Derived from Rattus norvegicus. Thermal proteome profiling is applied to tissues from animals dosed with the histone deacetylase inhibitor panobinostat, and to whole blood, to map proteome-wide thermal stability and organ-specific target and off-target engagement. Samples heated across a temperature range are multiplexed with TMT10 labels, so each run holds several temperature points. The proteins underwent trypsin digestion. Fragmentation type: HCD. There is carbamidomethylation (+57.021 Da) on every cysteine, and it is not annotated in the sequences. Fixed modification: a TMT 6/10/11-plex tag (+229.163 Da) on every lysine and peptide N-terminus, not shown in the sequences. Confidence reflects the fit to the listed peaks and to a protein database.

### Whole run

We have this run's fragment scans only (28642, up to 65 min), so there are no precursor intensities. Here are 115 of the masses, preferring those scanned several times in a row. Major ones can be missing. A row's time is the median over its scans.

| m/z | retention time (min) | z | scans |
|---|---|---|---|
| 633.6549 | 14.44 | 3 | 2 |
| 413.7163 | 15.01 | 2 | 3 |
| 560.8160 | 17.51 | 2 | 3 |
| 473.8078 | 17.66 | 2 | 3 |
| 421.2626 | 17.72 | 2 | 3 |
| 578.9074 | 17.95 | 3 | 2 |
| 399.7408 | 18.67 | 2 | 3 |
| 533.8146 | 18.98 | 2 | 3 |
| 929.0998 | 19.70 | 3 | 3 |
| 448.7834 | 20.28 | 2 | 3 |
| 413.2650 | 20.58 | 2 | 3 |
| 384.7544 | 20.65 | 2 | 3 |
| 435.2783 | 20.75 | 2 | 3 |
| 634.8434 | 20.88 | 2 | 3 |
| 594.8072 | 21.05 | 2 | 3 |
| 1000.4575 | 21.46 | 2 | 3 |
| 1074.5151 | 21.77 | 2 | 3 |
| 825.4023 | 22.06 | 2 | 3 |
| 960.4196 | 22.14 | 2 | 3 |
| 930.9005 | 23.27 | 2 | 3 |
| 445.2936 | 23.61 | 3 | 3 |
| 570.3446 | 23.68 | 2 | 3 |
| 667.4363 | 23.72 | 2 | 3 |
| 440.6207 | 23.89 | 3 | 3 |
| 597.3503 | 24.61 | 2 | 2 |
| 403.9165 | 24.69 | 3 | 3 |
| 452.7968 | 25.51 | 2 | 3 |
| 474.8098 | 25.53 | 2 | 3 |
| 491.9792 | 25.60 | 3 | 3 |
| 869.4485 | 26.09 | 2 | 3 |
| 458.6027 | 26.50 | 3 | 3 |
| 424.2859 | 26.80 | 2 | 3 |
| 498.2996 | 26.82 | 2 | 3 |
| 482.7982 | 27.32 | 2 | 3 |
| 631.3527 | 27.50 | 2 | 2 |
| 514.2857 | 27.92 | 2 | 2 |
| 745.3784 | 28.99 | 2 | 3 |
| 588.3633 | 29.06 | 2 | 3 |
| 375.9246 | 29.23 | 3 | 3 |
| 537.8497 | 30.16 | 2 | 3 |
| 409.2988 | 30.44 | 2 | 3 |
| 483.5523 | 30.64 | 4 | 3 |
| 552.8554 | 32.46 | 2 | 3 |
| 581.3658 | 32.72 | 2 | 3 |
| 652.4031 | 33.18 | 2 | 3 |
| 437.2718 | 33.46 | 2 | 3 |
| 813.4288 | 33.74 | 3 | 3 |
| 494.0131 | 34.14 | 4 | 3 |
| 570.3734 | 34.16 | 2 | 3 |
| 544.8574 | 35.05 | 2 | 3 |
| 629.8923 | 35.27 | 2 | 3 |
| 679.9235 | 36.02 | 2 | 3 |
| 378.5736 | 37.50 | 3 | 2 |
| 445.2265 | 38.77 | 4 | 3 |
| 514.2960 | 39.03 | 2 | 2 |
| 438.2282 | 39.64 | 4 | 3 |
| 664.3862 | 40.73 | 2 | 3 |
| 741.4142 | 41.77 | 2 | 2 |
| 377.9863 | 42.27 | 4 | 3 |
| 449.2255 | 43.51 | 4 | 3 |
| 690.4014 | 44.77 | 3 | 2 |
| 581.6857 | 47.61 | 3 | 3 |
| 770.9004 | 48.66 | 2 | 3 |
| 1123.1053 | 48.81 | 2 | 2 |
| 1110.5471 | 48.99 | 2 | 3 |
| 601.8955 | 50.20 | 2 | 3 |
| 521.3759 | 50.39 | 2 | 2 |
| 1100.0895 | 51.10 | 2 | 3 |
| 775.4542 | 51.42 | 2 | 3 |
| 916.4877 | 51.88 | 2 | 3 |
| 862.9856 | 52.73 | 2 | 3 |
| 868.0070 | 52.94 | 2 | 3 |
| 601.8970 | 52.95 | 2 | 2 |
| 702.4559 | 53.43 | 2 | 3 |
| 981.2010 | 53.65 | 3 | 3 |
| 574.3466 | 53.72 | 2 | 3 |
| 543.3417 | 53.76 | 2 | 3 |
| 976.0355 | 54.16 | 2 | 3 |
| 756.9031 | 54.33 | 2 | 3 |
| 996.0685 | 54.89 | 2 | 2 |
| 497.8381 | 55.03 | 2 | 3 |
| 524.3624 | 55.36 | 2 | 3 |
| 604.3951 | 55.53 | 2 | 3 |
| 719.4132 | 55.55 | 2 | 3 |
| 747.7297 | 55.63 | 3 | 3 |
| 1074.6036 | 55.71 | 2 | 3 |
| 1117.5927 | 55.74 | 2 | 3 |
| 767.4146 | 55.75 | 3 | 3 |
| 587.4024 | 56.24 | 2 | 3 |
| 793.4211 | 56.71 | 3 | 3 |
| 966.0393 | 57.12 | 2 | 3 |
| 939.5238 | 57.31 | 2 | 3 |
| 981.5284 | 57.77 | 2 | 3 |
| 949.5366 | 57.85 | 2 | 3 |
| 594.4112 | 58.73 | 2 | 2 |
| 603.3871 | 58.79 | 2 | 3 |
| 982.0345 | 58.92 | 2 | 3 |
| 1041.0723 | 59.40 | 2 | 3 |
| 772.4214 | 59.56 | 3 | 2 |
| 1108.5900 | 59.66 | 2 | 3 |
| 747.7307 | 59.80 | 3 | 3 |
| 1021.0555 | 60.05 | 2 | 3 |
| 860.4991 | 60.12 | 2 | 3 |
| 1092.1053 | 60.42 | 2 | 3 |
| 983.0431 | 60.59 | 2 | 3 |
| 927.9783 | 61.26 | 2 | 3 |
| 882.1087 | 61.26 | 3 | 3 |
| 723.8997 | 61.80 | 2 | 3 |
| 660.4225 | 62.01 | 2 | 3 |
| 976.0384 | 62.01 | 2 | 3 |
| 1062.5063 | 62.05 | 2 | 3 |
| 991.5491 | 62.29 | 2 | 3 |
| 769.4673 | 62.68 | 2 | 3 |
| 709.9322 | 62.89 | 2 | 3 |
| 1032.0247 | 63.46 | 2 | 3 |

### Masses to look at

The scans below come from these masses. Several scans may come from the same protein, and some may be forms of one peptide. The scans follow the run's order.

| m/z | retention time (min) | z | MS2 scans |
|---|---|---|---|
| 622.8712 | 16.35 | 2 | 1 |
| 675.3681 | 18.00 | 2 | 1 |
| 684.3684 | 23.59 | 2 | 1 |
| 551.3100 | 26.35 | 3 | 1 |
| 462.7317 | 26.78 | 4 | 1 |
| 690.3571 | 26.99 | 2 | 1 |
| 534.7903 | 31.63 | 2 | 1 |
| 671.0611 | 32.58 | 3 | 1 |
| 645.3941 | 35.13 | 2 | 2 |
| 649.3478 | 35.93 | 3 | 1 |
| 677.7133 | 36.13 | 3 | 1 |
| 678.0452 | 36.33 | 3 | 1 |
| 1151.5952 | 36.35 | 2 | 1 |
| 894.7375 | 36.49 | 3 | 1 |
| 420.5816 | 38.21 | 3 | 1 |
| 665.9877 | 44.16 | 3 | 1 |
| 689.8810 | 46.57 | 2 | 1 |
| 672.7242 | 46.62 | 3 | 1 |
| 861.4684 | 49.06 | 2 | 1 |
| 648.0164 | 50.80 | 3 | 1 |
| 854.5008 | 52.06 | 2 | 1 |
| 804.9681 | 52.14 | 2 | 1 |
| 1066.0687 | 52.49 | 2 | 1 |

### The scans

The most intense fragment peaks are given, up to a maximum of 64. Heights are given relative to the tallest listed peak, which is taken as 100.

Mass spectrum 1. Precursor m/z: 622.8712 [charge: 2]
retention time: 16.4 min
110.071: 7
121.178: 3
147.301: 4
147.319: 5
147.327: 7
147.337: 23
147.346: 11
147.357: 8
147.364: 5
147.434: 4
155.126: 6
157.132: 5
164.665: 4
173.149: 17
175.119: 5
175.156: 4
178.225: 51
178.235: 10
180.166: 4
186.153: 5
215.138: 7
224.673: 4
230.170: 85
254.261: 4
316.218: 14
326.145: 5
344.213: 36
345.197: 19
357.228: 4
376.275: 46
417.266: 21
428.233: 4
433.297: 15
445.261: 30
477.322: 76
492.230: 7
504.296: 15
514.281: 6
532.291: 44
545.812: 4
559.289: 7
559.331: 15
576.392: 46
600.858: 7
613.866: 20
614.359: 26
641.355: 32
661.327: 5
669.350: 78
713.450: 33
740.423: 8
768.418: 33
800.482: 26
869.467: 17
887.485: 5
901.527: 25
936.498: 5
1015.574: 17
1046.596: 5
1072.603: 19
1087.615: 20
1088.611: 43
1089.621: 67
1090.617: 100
Top hit: NTSHVTK - 0.99
Source protein: Putative GDP-L-fucose pyrophosphorylase (Fpgt, Q712G8)
Ions assigned: 376.275: y1, 477.322: y2, 576.392: y3, 713.450: y4, 357.228: y4 2+, 800.482: y5, 901.527: y6, 344.213: b1, 445.261: b2, 532.291: b3, 669.350: b4, 768.418: b5, 869.467: b6, 428.233: b2-NH3, 514.281: b3-H2O, 316.218: a1, 417.266: a2, 504.296: a3, 641.355: a4, 740.423: a5, 613.866: precursor-H2O 2+, 614.359: precursor-NH3 2+, 326.145: int TSH, 110.071: Imm-H, 230.170: cleaved tag

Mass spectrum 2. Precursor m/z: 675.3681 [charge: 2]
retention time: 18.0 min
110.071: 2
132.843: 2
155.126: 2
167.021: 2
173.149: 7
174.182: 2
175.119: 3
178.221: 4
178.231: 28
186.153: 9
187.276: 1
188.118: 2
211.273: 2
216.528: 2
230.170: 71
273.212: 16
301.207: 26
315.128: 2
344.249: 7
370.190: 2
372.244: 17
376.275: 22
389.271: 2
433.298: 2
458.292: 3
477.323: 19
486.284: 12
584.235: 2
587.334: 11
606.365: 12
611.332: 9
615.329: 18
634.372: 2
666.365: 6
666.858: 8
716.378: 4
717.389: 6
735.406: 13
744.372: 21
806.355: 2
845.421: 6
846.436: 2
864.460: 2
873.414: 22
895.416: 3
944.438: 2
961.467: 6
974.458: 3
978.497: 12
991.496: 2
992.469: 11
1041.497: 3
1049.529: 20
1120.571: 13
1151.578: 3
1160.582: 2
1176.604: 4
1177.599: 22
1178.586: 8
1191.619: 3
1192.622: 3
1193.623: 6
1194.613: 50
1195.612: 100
Top hit: AANEEETK - 0.99
Source protein: Diaphanous-related formin 2 (Diaph2, A0A8I5ZUN2)
Ions assigned: 376.275: y1, 477.323: y2, 606.365: y3, 735.406: y4, 978.497: y6, 1049.529: y7, 301.207: b1, 372.244: b2, 486.284: b3, 615.329: b4, 744.372: b5, 873.414: b6, 974.458: b7, 846.436: y5-H2O, 961.467: y6-NH3, 273.212: a1, 344.249: a2, 458.292: a3, 587.334: a4, 716.378: a5, 845.421: a6, 666.365: precursor-H2O 2+, 666.858: precursor-NH3 2+, 315.128: int ANE, 230.170: cleaved tag

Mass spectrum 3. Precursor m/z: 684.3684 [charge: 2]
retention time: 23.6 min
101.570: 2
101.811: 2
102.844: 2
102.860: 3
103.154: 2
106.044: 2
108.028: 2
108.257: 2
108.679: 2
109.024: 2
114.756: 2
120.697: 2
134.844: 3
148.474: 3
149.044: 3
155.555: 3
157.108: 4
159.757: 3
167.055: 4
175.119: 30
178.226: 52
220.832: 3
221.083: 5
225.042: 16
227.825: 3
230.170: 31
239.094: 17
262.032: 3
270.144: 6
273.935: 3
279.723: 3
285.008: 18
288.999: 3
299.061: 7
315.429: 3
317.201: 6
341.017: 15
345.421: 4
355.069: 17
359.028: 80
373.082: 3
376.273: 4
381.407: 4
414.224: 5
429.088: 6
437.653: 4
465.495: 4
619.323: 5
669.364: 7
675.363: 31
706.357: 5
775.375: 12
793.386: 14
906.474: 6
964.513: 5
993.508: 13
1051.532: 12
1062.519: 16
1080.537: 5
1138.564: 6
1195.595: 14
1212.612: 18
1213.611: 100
Top hit: SSSQSSLSSIR - 0.99
Source protein: Coiled-coil domain-containing protein 39 (Ccdc39, D3Z8K2)
Ions assigned: 175.119: y1, 964.513: y9, 1051.532: y10, 317.201: b1, 619.323: b4, 706.357: b5, 793.386: b6, 906.474: b7, 993.508: b8, 1080.537: b9, 157.108: y1-H2O, 775.375: b6-H2O, 1062.519: b9-H2O, 675.363: precursor-H2O 2+, 230.170: cleaved tag

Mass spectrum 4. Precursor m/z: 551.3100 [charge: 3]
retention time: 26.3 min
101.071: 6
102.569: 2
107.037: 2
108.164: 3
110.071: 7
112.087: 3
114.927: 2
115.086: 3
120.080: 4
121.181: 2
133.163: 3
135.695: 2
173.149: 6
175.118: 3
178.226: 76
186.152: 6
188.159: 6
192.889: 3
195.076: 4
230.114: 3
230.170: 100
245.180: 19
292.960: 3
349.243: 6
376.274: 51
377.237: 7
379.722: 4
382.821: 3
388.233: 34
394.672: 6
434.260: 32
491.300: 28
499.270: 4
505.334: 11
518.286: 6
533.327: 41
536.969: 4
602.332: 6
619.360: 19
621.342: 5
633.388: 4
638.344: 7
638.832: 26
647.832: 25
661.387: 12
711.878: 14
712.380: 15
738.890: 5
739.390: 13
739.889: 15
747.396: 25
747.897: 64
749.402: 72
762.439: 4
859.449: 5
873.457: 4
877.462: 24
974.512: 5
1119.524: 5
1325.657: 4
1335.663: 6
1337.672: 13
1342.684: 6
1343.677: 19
Top hit: FGVQTDRQDK - 0.99
Source protein: Src substrate cortactin (Cttn, Q66HL2)
Ions assigned: 376.274: y1, 491.300: y2, 619.360: y3, 388.233: y4 2+, 638.344: y9 2+, 377.237: b1, 434.260: b2, 533.327: b3, 661.387: b4, 762.439: b5, 877.462: b6, 638.832: b9 2+, 602.332: y3-NH3, 379.722: y4-NH3 2+, 873.457: y5-NH3, 974.512: y6-NH3, 859.449: b6-H2O, 349.243: a1, 505.334: a3, 633.388: a4, 101.071: Imm-Q, 112.087: Imm-R-NH3, 120.080: Imm-F, 230.170: cleaved tag

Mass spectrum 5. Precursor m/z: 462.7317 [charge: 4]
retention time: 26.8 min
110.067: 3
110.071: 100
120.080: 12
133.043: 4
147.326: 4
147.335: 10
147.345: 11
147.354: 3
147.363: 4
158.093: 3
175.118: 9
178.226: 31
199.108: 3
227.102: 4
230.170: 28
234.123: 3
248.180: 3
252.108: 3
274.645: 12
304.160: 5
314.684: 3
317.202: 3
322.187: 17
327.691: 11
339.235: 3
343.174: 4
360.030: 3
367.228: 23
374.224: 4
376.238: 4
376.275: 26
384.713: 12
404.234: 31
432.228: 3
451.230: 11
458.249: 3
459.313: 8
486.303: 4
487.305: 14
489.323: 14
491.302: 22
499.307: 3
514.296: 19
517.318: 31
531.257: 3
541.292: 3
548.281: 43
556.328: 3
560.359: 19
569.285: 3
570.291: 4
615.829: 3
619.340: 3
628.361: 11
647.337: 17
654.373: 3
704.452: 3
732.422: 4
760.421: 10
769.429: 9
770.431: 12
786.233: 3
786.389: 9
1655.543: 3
Top hit: SSIHNFM(ox)THPEFR - 0.99
Source protein: Plasma membrane calcium-transporting ATPase 1 (Atp2b1, P11505)
Ions assigned: 175.118: y1, 322.187: y2, 451.230: y3, 548.281: y4, 274.645: y4 2+, 343.174: y5 2+, 786.389: y6, 317.202: b1, 404.234: b2, 517.318: b3, 654.373: b4, 327.691: b4 2+, 384.713: b5 2+, 458.249: b6 2+, 158.093: y1-NH3, 531.257: y4-NH3, 499.307: b3-H2O, 376.238: a2, 489.323: a3, 199.108: int PE-CO, 227.102: int PE, 252.108: int HN, 110.071: Imm-H, 120.080: Imm-F, 230.170: cleaved tag

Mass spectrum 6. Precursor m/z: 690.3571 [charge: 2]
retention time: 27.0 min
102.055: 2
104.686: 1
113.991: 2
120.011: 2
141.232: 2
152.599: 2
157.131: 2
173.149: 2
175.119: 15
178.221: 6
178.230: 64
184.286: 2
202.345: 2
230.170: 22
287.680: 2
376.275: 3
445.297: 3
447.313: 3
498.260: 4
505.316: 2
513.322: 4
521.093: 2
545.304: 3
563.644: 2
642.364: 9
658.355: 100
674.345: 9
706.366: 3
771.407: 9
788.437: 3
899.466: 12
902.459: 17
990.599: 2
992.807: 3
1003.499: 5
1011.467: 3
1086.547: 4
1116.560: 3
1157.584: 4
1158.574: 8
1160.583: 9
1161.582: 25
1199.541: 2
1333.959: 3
Top hit: M(ox)TVEEQLER - 0.90
Source protein: Pleckstrin homology domain containing A5 (Plekha5, E9PTG5)
Ions assigned: 175.119: y1, 545.304: y4, 674.345: y5, 902.459: y7, 1003.499: y8, 706.366: b4, 513.322: b3-CH4SO, 642.364: b4-CH4SO, 771.407: b5-CH4SO, 899.466: b6-CH4SO, 658.355: precursor-CH4SO 2+, 102.055: Imm-E, 230.170: cleaved tag

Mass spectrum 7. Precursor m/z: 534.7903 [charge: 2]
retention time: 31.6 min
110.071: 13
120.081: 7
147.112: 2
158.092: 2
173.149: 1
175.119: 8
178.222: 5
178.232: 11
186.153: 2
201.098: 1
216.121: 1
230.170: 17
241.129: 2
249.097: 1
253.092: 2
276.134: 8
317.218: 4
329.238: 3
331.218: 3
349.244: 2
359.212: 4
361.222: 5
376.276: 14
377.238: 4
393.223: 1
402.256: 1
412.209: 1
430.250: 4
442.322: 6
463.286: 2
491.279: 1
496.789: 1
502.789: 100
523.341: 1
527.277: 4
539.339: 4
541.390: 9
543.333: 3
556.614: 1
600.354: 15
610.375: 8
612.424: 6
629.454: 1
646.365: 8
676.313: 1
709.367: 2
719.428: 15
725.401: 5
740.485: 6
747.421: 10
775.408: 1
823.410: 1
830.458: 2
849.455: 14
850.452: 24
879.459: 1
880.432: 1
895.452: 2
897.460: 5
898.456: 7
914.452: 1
Top hit: EALGFM(ox)R - 0.90
Source protein: SPT6 homolog, histone chaperone and transcription elongation factor (Supt6h, F1LR36)
Ions assigned: 175.119: y1, 359.212: b1, 430.250: b2, 543.333: b3, 600.354: b4, 747.421: b5, 158.092: y1-NH3, 646.365: y6-CH4SO, 830.458: b6-CH4SO, 331.218: a1, 402.256: a2, 719.428: a5, 502.789: precursor-CH4SO 2+, 120.081: Imm-F, 230.170: cleaved tag

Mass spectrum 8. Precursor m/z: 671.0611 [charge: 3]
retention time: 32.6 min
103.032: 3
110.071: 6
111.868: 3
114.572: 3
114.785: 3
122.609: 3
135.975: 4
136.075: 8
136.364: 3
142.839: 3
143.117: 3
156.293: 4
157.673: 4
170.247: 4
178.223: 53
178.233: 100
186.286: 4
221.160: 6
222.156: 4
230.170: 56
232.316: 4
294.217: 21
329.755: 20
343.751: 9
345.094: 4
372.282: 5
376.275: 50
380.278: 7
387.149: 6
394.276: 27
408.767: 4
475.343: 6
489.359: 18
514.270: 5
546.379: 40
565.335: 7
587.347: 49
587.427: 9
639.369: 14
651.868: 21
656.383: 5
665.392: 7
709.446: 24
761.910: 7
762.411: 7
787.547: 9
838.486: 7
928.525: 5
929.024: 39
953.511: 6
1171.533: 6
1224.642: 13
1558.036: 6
Top hit: KVTPSSDEYGIK - 0.99
Source protein: Coiled-coil domain-containing protein 39 (Ccdc39, D3Z8K2)
Ions assigned: 376.275: y1, 489.359: y2, 546.379: y3, 709.446: y4, 838.486: y5, 953.511: y6, 587.427: b1, 294.217: b1 2+, 343.751: b2 2+, 787.547: b3, 394.276: b3 2+, 587.347: b7 2+, 651.868: b8 2+, 761.910: b10 2+, 387.149: int PSSD, 136.075: Imm-Y, 230.170: cleaved tag, 762.411: b10 2+ isotope

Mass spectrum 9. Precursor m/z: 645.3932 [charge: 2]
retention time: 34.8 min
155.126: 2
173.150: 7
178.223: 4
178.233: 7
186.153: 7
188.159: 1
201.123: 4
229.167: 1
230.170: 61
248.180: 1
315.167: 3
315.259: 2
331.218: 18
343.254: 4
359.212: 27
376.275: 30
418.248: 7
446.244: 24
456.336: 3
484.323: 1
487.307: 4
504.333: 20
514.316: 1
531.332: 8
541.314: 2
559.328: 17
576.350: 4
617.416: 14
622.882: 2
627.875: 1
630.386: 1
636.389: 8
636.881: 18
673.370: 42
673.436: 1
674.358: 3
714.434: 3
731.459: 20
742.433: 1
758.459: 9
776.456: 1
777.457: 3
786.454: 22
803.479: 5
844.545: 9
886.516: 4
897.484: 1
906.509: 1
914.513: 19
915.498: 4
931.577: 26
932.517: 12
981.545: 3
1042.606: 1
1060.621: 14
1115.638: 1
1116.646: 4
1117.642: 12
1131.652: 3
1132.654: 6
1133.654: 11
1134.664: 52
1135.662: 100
Top hit: ESLNLQK - 0.99
Source protein: Epidermal growth factor receptor pathway substrate 15 (Eps15, A0A8I5YC99)
Ions assigned: 376.275: y1, 504.333: y2, 617.416: y3, 731.459: y4, 844.545: y5, 931.577: y6, 359.212: b1, 446.244: b2, 559.328: b3, 673.370: b4, 786.454: b5, 914.513: b6, 487.307: y2-NH3, 714.434: y4-NH3, 541.314: b3-H2O, 897.484: b6-NH3, 331.218: a1, 418.248: a2, 531.332: a3, 758.459: a5, 886.516: a6, 636.389: precursor-H2O 2+, 636.881: precursor-NH3 2+, 201.123: int SL, 315.167: int SLN, 230.170: cleaved tag

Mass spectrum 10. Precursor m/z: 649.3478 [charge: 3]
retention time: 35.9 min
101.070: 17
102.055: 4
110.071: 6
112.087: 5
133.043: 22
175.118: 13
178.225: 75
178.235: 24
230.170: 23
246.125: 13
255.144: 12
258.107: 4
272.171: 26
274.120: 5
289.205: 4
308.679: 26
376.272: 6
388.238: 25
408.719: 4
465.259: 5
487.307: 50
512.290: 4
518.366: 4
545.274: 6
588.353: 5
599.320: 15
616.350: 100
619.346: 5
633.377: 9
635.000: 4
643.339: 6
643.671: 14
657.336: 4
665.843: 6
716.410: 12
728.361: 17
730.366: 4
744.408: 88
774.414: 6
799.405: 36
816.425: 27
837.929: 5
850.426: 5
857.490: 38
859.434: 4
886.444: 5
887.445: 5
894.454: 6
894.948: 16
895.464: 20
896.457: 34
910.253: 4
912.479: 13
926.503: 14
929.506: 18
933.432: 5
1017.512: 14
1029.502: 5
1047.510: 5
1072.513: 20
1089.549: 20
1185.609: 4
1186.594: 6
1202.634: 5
Top hit: SAVEQLCLAESTRPR - 0.99
Source protein: Pleckstrin homology domain containing A5 (Plekha5, E9PTG5)
Ions assigned: 175.118: y1, 272.171: y2, 308.679: y5 2+, 816.425: y7, 408.719: y7 2+, 929.506: y8, 465.259: y8 2+, 1089.549: y9, 545.274: y9 2+, 1202.634: y10, 665.843: y11 2+, 730.366: y12 2+, 388.238: b2, 487.307: b3, 616.350: b4, 744.408: b5, 857.490: b6, 1017.512: b7, 837.929: b13 2+, 255.144: y2-NH3, 512.290: y4-NH3, 599.320: y5-NH3, 728.361: y6-NH3, 799.405: y7-NH3, 912.479: y8-NH3, 1072.513: y9-NH3, 1185.609: y10-NH3, 657.336: y11-NH3 2+, 289.205: a1, 588.353: a4, 716.410: a5, 643.339: precursor-H2O 3+, 643.671: precursor-NH3 3+, 246.125: int LC-CO, 258.107: int EQ, 274.120: int LC, 101.070: Imm-Q, 102.055: Imm-E, 112.087: Imm-R-NH3, 133.043: Imm-C(cam), 230.170: cleaved tag

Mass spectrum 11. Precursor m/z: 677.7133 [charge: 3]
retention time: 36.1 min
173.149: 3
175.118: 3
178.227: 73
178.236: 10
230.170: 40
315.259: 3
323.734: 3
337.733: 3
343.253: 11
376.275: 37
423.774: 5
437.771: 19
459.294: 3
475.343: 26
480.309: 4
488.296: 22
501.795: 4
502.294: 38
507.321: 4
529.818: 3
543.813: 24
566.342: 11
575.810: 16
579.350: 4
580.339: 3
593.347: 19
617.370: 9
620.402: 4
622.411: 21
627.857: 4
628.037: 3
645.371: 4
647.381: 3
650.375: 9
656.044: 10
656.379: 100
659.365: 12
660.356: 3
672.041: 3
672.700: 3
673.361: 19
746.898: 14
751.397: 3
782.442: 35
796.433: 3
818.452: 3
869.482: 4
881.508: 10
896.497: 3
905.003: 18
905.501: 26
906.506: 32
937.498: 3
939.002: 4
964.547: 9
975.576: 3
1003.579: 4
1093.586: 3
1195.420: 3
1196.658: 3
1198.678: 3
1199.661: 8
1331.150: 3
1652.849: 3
Top hit: SKAEEM(ox)VCFVK - 0.99
Source protein: HCBP6 (Q7TNZ0)
Ions assigned: 376.275: y1, 475.343: y2, 622.411: y3, 782.442: y4, 881.508: y5, 337.733: b2 2+, 437.771: b4 2+, 1003.579: b5, 502.294: b5 2+, 575.810: b6 2+, 964.547: y6-CH4SO, 1093.586: y7-CH4SO, 656.379: precursor-CH4SO 3+, 672.041: precursor-NH3 3+, 230.170: cleaved tag

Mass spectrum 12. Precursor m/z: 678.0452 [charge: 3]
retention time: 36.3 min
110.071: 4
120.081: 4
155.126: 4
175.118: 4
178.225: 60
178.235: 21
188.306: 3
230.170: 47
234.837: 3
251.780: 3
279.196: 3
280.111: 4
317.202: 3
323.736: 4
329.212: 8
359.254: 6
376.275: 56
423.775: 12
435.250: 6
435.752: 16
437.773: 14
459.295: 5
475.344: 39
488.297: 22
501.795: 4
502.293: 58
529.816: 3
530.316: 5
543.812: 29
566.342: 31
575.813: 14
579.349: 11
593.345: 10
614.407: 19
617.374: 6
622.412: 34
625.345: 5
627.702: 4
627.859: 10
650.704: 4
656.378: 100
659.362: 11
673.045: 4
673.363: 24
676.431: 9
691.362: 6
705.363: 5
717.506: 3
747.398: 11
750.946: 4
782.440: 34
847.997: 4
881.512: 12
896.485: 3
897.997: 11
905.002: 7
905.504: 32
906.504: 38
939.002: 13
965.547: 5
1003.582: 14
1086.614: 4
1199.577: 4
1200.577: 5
Top hit: SKAEEM(ox)VCFVK picked at isotope +1 - 0.99
Source protein: HCBP6 (Q7TNZ0)
Ions assigned: 376.275: y1, 475.344: y2, 622.412: y3, 782.440: y4, 881.512: y5, 317.202: b1, 437.773: b4 2+, 1003.582: b5, 502.293: b5 2+, 575.813: b6 2+, 625.345: b7 2+, 705.363: b8 2+, 1086.614: b6-CH4SO, 717.506: a3, 656.378: precursor-CH4SO 3+, 120.081: Imm-F, 230.170: cleaved tag

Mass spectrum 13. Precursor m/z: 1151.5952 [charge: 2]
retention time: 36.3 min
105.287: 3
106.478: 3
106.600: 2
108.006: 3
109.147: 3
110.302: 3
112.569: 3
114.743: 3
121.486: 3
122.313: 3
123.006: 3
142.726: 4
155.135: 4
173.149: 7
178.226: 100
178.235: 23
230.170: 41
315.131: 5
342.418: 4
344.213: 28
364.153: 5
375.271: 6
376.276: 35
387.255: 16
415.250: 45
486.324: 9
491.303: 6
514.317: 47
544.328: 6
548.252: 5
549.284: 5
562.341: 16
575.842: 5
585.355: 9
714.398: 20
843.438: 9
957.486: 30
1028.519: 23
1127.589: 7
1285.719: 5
Top hit: NAVAEENAVAEENAVADK - 0.99
Source protein: Outer kinetochore KNL1 complex subunit ZWINT (Zwint, Q8VIL3)
Ions assigned: 376.276: y1, 491.303: y2, 562.341: y3, 344.213: b1, 415.250: b2, 514.317: b3, 585.355: b4, 714.398: b5, 843.438: b6, 957.486: b7, 1028.519: b8, 1127.589: b9, 544.328: y3-H2O, 387.255: a2, 486.324: a3, 315.131: int ENA, 230.170: cleaved tag

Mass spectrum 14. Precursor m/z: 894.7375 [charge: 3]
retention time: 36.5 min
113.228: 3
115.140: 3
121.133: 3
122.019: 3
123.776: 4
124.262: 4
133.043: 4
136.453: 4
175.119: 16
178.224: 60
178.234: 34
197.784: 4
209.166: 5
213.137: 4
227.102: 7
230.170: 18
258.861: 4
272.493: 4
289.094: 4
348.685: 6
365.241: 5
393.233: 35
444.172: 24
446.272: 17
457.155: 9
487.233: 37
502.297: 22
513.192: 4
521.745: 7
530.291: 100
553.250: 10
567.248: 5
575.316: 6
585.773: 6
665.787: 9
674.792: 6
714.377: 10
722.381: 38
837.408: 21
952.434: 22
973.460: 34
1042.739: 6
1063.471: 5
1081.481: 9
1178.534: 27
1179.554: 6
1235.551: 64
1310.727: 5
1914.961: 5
Top hit: YHPSSGDCQSVGPEDDFEASLR - 0.99
Source protein: Adaptor-related protein complex 1 associated regulatory protein (Ap1ar, F1M9P0)
Ions assigned: 175.119: y1, 446.272: y4, 575.316: y5, 722.381: y6, 837.408: y7, 952.434: y8, 1081.481: y9, 1178.534: y10, 1235.551: y11, 393.233: b1, 530.291: b2, 714.377: b4, 973.460: b7, 487.233: b7 2+, 567.248: b8 2+, 674.792: b10 2+, 1063.471: y9-H2O, 348.685: b4-H2O 2+, 665.787: b10-H2O 2+, 365.241: a1, 502.297: a2, 227.102: int PE, 289.094: int CQ, 444.172: int PSSGD, 457.155: int PEDD, 133.043: Imm-C(cam), 230.170: cleaved tag

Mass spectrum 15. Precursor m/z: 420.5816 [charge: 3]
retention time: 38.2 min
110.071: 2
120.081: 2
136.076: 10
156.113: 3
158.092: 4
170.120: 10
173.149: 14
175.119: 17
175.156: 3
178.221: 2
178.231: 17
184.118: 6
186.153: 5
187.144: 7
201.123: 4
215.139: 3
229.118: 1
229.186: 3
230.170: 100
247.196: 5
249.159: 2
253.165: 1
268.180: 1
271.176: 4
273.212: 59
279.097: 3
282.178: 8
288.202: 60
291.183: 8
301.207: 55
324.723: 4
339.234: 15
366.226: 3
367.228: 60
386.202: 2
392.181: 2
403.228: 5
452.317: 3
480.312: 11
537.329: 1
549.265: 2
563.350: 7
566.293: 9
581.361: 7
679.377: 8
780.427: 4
Top hit: HITLYDIR - 0.99
Source protein: SPT6 homolog, histone chaperone and transcription elongation factor (Supt6h, F1LR36)
Ions assigned: 175.119: y1, 288.202: y2, 403.228: y3, 566.293: y4, 679.377: y5, 780.427: y6, 367.228: b1, 184.118: b1 2+, 480.312: b2, 581.361: b3, 291.183: b3 2+, 158.092: y1-NH3, 271.176: y2-NH3, 386.202: y3-NH3, 549.265: y4-NH3, 563.350: b3-H2O, 282.178: b3-H2O 2+, 339.234: a1, 452.317: a2, 187.144: int IT-CO, 201.123: int DI-CO, 215.139: int IT, 229.118: int DI, 279.097: int YD, 392.181: int LYD, 110.071: Imm-H, 136.076: Imm-Y, 230.170: cleaved tag

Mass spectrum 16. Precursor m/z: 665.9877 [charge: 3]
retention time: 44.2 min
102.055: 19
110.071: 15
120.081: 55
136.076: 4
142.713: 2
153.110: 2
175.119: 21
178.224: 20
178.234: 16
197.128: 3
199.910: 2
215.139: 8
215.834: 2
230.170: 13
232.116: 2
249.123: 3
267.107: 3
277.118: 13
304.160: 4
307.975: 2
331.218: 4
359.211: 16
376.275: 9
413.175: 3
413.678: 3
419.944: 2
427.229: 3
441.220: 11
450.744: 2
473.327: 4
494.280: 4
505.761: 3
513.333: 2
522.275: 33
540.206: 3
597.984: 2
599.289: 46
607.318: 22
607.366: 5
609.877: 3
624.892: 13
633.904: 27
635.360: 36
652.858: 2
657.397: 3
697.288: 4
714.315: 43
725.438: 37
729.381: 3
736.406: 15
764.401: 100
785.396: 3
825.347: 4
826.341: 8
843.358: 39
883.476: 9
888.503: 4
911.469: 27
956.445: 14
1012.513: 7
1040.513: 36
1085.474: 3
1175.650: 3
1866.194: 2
Top hit: EYLEFEIEN(deam)GTHER - 0.99
Source protein: Pre-mRNA-processing factor 39 (Prpf39, D4A5S9)
Ions assigned: 175.119: y1, 304.160: y2, 441.220: y3, 599.289: y5, 714.315: y6, 843.358: y7, 956.445: y8, 1085.474: y9, 359.211: b1, 522.275: b2, 635.360: b3, 764.401: b4, 911.469: b5, 1040.513: b6, 697.288: y6-NH3, 825.347: y7-H2O, 413.175: y7-H2O 2+, 331.218: a1, 494.280: a2, 607.366: a3, 736.406: a4, 883.476: a5, 1012.513: a6, 249.123: int EF-CO, 267.107: int HE, 277.118: int EF, 102.055: Imm-E, 110.071: Imm-H, 120.081: Imm-F, 136.076: Imm-Y, 230.170: cleaved tag, 413.678: y7-H2O 2+ isotope

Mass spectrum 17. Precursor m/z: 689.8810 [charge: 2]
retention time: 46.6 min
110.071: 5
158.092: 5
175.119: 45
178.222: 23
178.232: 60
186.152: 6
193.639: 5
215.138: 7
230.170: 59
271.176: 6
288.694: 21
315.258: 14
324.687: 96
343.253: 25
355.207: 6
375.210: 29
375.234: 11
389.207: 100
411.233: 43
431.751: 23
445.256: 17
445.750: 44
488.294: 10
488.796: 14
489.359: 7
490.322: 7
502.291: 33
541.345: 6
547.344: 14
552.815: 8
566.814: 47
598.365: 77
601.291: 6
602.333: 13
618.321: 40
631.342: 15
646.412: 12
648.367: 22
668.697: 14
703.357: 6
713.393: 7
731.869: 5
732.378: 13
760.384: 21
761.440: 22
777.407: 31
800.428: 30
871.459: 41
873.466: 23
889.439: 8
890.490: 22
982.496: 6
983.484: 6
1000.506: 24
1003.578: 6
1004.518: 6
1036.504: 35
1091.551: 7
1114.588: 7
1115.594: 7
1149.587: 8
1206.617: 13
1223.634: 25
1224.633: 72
Top hit: LFGVDNESLR - 0.99
Source protein: Ac2-233 (Igtp, Q7TPJ1)
Ions assigned: 175.119: y1, 375.234: y3, 618.321: y5, 889.439: y8, 1036.504: y9, 343.253: b1, 490.322: b2, 547.344: b3, 646.412: b4, 761.440: b5, 1004.518: b7, 1091.551: b8, 158.092: y1-NH3, 271.176: y2-NH3, 601.291: y5-NH3, 315.258: a1, 230.170: cleaved tag

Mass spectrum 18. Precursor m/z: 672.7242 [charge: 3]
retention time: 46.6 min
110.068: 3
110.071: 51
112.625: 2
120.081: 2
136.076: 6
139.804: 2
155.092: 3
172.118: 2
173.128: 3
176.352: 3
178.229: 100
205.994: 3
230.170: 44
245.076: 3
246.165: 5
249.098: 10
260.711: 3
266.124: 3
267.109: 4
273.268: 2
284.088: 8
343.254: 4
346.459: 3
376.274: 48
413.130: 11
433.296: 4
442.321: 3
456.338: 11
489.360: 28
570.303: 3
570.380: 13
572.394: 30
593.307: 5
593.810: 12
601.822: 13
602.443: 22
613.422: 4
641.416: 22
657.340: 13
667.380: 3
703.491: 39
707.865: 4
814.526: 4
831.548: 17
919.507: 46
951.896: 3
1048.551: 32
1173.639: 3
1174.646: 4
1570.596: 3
Top hit: LLNAYDEHQTLLK - 0.99
Source protein: Pre-mRNA-processing factor 39 (Prpf39, D4A5S9)
Ions assigned: 376.274: y1, 489.360: y2, 602.443: y3, 703.491: y4, 831.548: y5, 343.254: b1, 456.338: b2, 570.380: b3, 641.416: b4, 919.507: b6, 1048.551: b7, 593.307: b8 2+, 657.340: b9 2+, 707.865: b10 2+, 814.526: y5-NH3, 613.422: a4, 245.076: int DE, 249.098: int EH-H2O, 266.124: int HQ, 267.109: int EH, 110.071: Imm-H, 136.076: Imm-Y, 230.170: cleaved tag

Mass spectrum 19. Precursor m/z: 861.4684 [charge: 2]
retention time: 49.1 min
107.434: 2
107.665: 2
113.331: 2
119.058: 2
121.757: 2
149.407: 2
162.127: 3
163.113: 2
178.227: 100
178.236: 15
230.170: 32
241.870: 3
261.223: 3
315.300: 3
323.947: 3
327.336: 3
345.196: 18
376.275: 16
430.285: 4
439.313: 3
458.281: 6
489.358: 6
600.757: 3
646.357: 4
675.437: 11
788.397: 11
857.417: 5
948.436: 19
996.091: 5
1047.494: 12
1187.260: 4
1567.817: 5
Top hit: DLSENCVWLK - 0.99
Source protein: Diaphanous-related formin 2 (Diaph2, A0A8I5ZUN2)
Ions assigned: 376.275: y1, 489.358: y2, 675.437: y3, 345.196: b1, 458.281: b2, 788.397: b5, 948.436: b6, 1047.494: b7, 430.285: a2, 230.170: cleaved tag

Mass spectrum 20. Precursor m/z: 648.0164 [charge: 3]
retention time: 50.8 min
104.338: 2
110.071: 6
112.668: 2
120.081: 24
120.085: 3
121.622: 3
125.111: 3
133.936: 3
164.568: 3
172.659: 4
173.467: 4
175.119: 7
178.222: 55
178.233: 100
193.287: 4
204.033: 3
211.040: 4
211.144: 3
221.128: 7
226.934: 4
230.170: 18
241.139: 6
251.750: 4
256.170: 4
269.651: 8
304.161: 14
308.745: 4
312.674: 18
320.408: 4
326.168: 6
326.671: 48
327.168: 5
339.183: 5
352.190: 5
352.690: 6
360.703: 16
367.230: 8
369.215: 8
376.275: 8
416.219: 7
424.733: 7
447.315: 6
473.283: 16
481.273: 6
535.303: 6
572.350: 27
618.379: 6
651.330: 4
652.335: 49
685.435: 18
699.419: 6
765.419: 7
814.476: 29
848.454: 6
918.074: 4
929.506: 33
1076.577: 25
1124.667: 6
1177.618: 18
Top hit: HNGNITFDEIVNIAR - 0.99
Source protein: Large ribosomal subunit protein uL11 (Rpl12, P23358)
Ions assigned: 175.119: y1, 473.283: y4, 572.350: y5, 685.435: y6, 814.476: y7, 929.506: y8, 1076.577: y9, 1177.618: y10, 367.230: b1, 481.273: b2, 241.139: b2 2+, 269.651: b3 2+, 652.335: b4, 326.671: b4 2+, 765.419: b5, 848.454: b6-H2O, 424.733: b6-H2O 2+, 110.071: Imm-H, 120.081: Imm-F, 230.170: cleaved tag

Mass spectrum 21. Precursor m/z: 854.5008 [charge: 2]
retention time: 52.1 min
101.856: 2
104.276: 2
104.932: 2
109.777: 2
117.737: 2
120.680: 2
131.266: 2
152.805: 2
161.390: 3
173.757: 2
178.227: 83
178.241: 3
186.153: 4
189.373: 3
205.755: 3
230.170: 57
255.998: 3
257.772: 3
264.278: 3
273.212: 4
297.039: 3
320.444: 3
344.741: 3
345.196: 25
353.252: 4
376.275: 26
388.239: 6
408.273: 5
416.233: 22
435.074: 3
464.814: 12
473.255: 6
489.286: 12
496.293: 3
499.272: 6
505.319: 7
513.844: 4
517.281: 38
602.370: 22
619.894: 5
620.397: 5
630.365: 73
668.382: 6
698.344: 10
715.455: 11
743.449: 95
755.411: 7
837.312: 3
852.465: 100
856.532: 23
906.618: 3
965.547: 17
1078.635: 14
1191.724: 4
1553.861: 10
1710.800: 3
Top hit: DATLLLPSYEK - 0.99
Source protein: E3 ubiquitin-protein ligase (Dtx3, A0A0G2JYQ5)
Ions assigned: 376.275: y1, 505.319: y2, 668.382: y3, 755.411: y4, 852.465: y5, 965.547: y6, 1078.635: y7, 1191.724: y8, 345.196: b1, 416.233: b2, 517.281: b3, 630.365: b4, 743.449: b5, 856.532: b6, 499.272: b3-H2O, 388.239: a2, 489.286: a3, 602.370: a4, 715.455: a5, 230.170: cleaved tag

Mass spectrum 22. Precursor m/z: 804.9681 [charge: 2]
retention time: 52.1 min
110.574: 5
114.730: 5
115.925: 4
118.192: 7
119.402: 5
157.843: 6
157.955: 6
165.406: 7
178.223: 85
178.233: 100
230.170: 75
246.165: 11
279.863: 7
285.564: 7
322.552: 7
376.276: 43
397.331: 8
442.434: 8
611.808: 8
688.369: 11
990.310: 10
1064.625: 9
Top hit: not identified

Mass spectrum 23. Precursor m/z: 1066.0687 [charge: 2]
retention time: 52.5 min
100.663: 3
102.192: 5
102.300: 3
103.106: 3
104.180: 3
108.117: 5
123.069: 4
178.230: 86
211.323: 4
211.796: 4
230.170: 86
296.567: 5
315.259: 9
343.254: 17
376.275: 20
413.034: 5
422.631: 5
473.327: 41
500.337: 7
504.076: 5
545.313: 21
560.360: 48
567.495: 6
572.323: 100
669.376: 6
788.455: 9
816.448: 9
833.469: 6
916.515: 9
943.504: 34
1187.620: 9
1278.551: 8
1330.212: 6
Top hit: LNDPFQPFPGNDSPK - 0.99
Source protein: Epidermal growth factor receptor pathway substrate 15 (Eps15, A0A8I5YC99)
Ions assigned: 376.275: y1, 473.327: y2, 560.360: y3, 943.504: y7, 1187.620: y9, 343.254: b1, 572.323: b3, 669.376: b4, 816.448: b5, 315.259: a1, 230.170: cleaved tag

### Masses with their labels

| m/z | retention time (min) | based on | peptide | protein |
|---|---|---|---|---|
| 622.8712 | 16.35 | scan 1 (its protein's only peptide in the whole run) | NTSHVTK | Fpgt (rests on one peptide) |
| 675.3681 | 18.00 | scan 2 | AANEEETK | Diaph2 |
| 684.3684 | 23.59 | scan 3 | SSSQSSLSSIR | Ccdc39 |
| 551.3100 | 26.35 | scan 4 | FGVQTDRQDK | Cttn |
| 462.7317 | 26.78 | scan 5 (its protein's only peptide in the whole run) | SSIHNFM(ox)THPEFR | Atp2b1 (rests on one peptide) |
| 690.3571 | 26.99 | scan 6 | M(ox)TVEEQLER | Plekha5 |
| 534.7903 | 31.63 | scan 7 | EALGFM(ox)R | Supt6h |
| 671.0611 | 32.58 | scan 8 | KVTPSSDEYGIK | Ccdc39 |
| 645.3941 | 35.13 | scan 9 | ESLNLQK | Eps15 |
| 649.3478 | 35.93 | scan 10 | SAVEQLCLAESTRPR | Plekha5 |
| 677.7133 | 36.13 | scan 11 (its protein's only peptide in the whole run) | SKAEEM(ox)VCFVK | HCBP6 (Q7TNZ0) (rests on one peptide) |
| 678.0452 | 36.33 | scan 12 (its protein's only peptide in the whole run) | SKAEEM(ox)VCFVK picked at isotope +1 | HCBP6 (Q7TNZ0) (rests on one peptide) |
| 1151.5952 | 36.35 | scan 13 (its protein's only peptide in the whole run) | NAVAEENAVAEENAVADK | Zwint (rests on one peptide) |
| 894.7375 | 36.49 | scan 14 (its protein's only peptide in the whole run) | YHPSSGDCQSVGPEDDFEASLR | Ap1ar (rests on one peptide) |
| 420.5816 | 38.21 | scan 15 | HITLYDIR | Supt6h |
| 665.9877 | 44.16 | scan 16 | EYLEFEIEN(deam)GTHER | Prpf39 |
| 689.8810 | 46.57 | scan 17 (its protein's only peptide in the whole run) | LFGVDNESLR | Igtp (rests on one peptide) |
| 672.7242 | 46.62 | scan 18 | LLNAYDEHQTLLK | Prpf39 |
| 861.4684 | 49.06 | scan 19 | DLSENCVWLK | Diaph2 |
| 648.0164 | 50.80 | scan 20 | HNGNITFDEIVNIAR | Rpl12 |
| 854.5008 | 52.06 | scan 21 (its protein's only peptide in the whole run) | DATLLLPSYEK | Dtx3 (rests on one peptide) |
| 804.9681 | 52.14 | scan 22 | unassigned | - |
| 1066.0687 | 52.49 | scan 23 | LNDPFQPFPGNDSPK | Eps15 |

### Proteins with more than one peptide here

- Scans 2 and 19: 2 peptides of Diaphanous-related formin 2 (Diaph2, A0A8I5ZUN2). These scans cover residues 34-41 and 650-659 of its 1101 residues.
- Scans 3 and 8: 2 peptides of Coiled-coil domain-containing protein 39 (Ccdc39, D3Z8K2). These scans cover residues 715-726 and 876-886 of its 934 residues.
- Scans 6 and 10: 2 peptides of Pleckstrin homology domain containing A5 (Plekha5, E9PTG5). These scans cover residues 1050-1073 of its 1281 residues.
- Scans 7 and 15: 2 peptides of SPT6 homolog, histone chaperone and transcription elongation factor (Supt6h, F1LR36). These scans cover residues 361-367 and 1120-1127 of its 1726 residues.
- Scans 9 and 23: 2 peptides of Epidermal growth factor receptor pathway substrate 15 (Eps15, A0A8I5YC99). These scans cover residues 416-422 and 839-853 of its 933 residues.
- Scans 16 and 18: 2 peptides of Pre-mRNA-processing factor 39 (Prpf39, D4A5S9). These scans cover residues 355-368 and 584-596 of its 664 residues.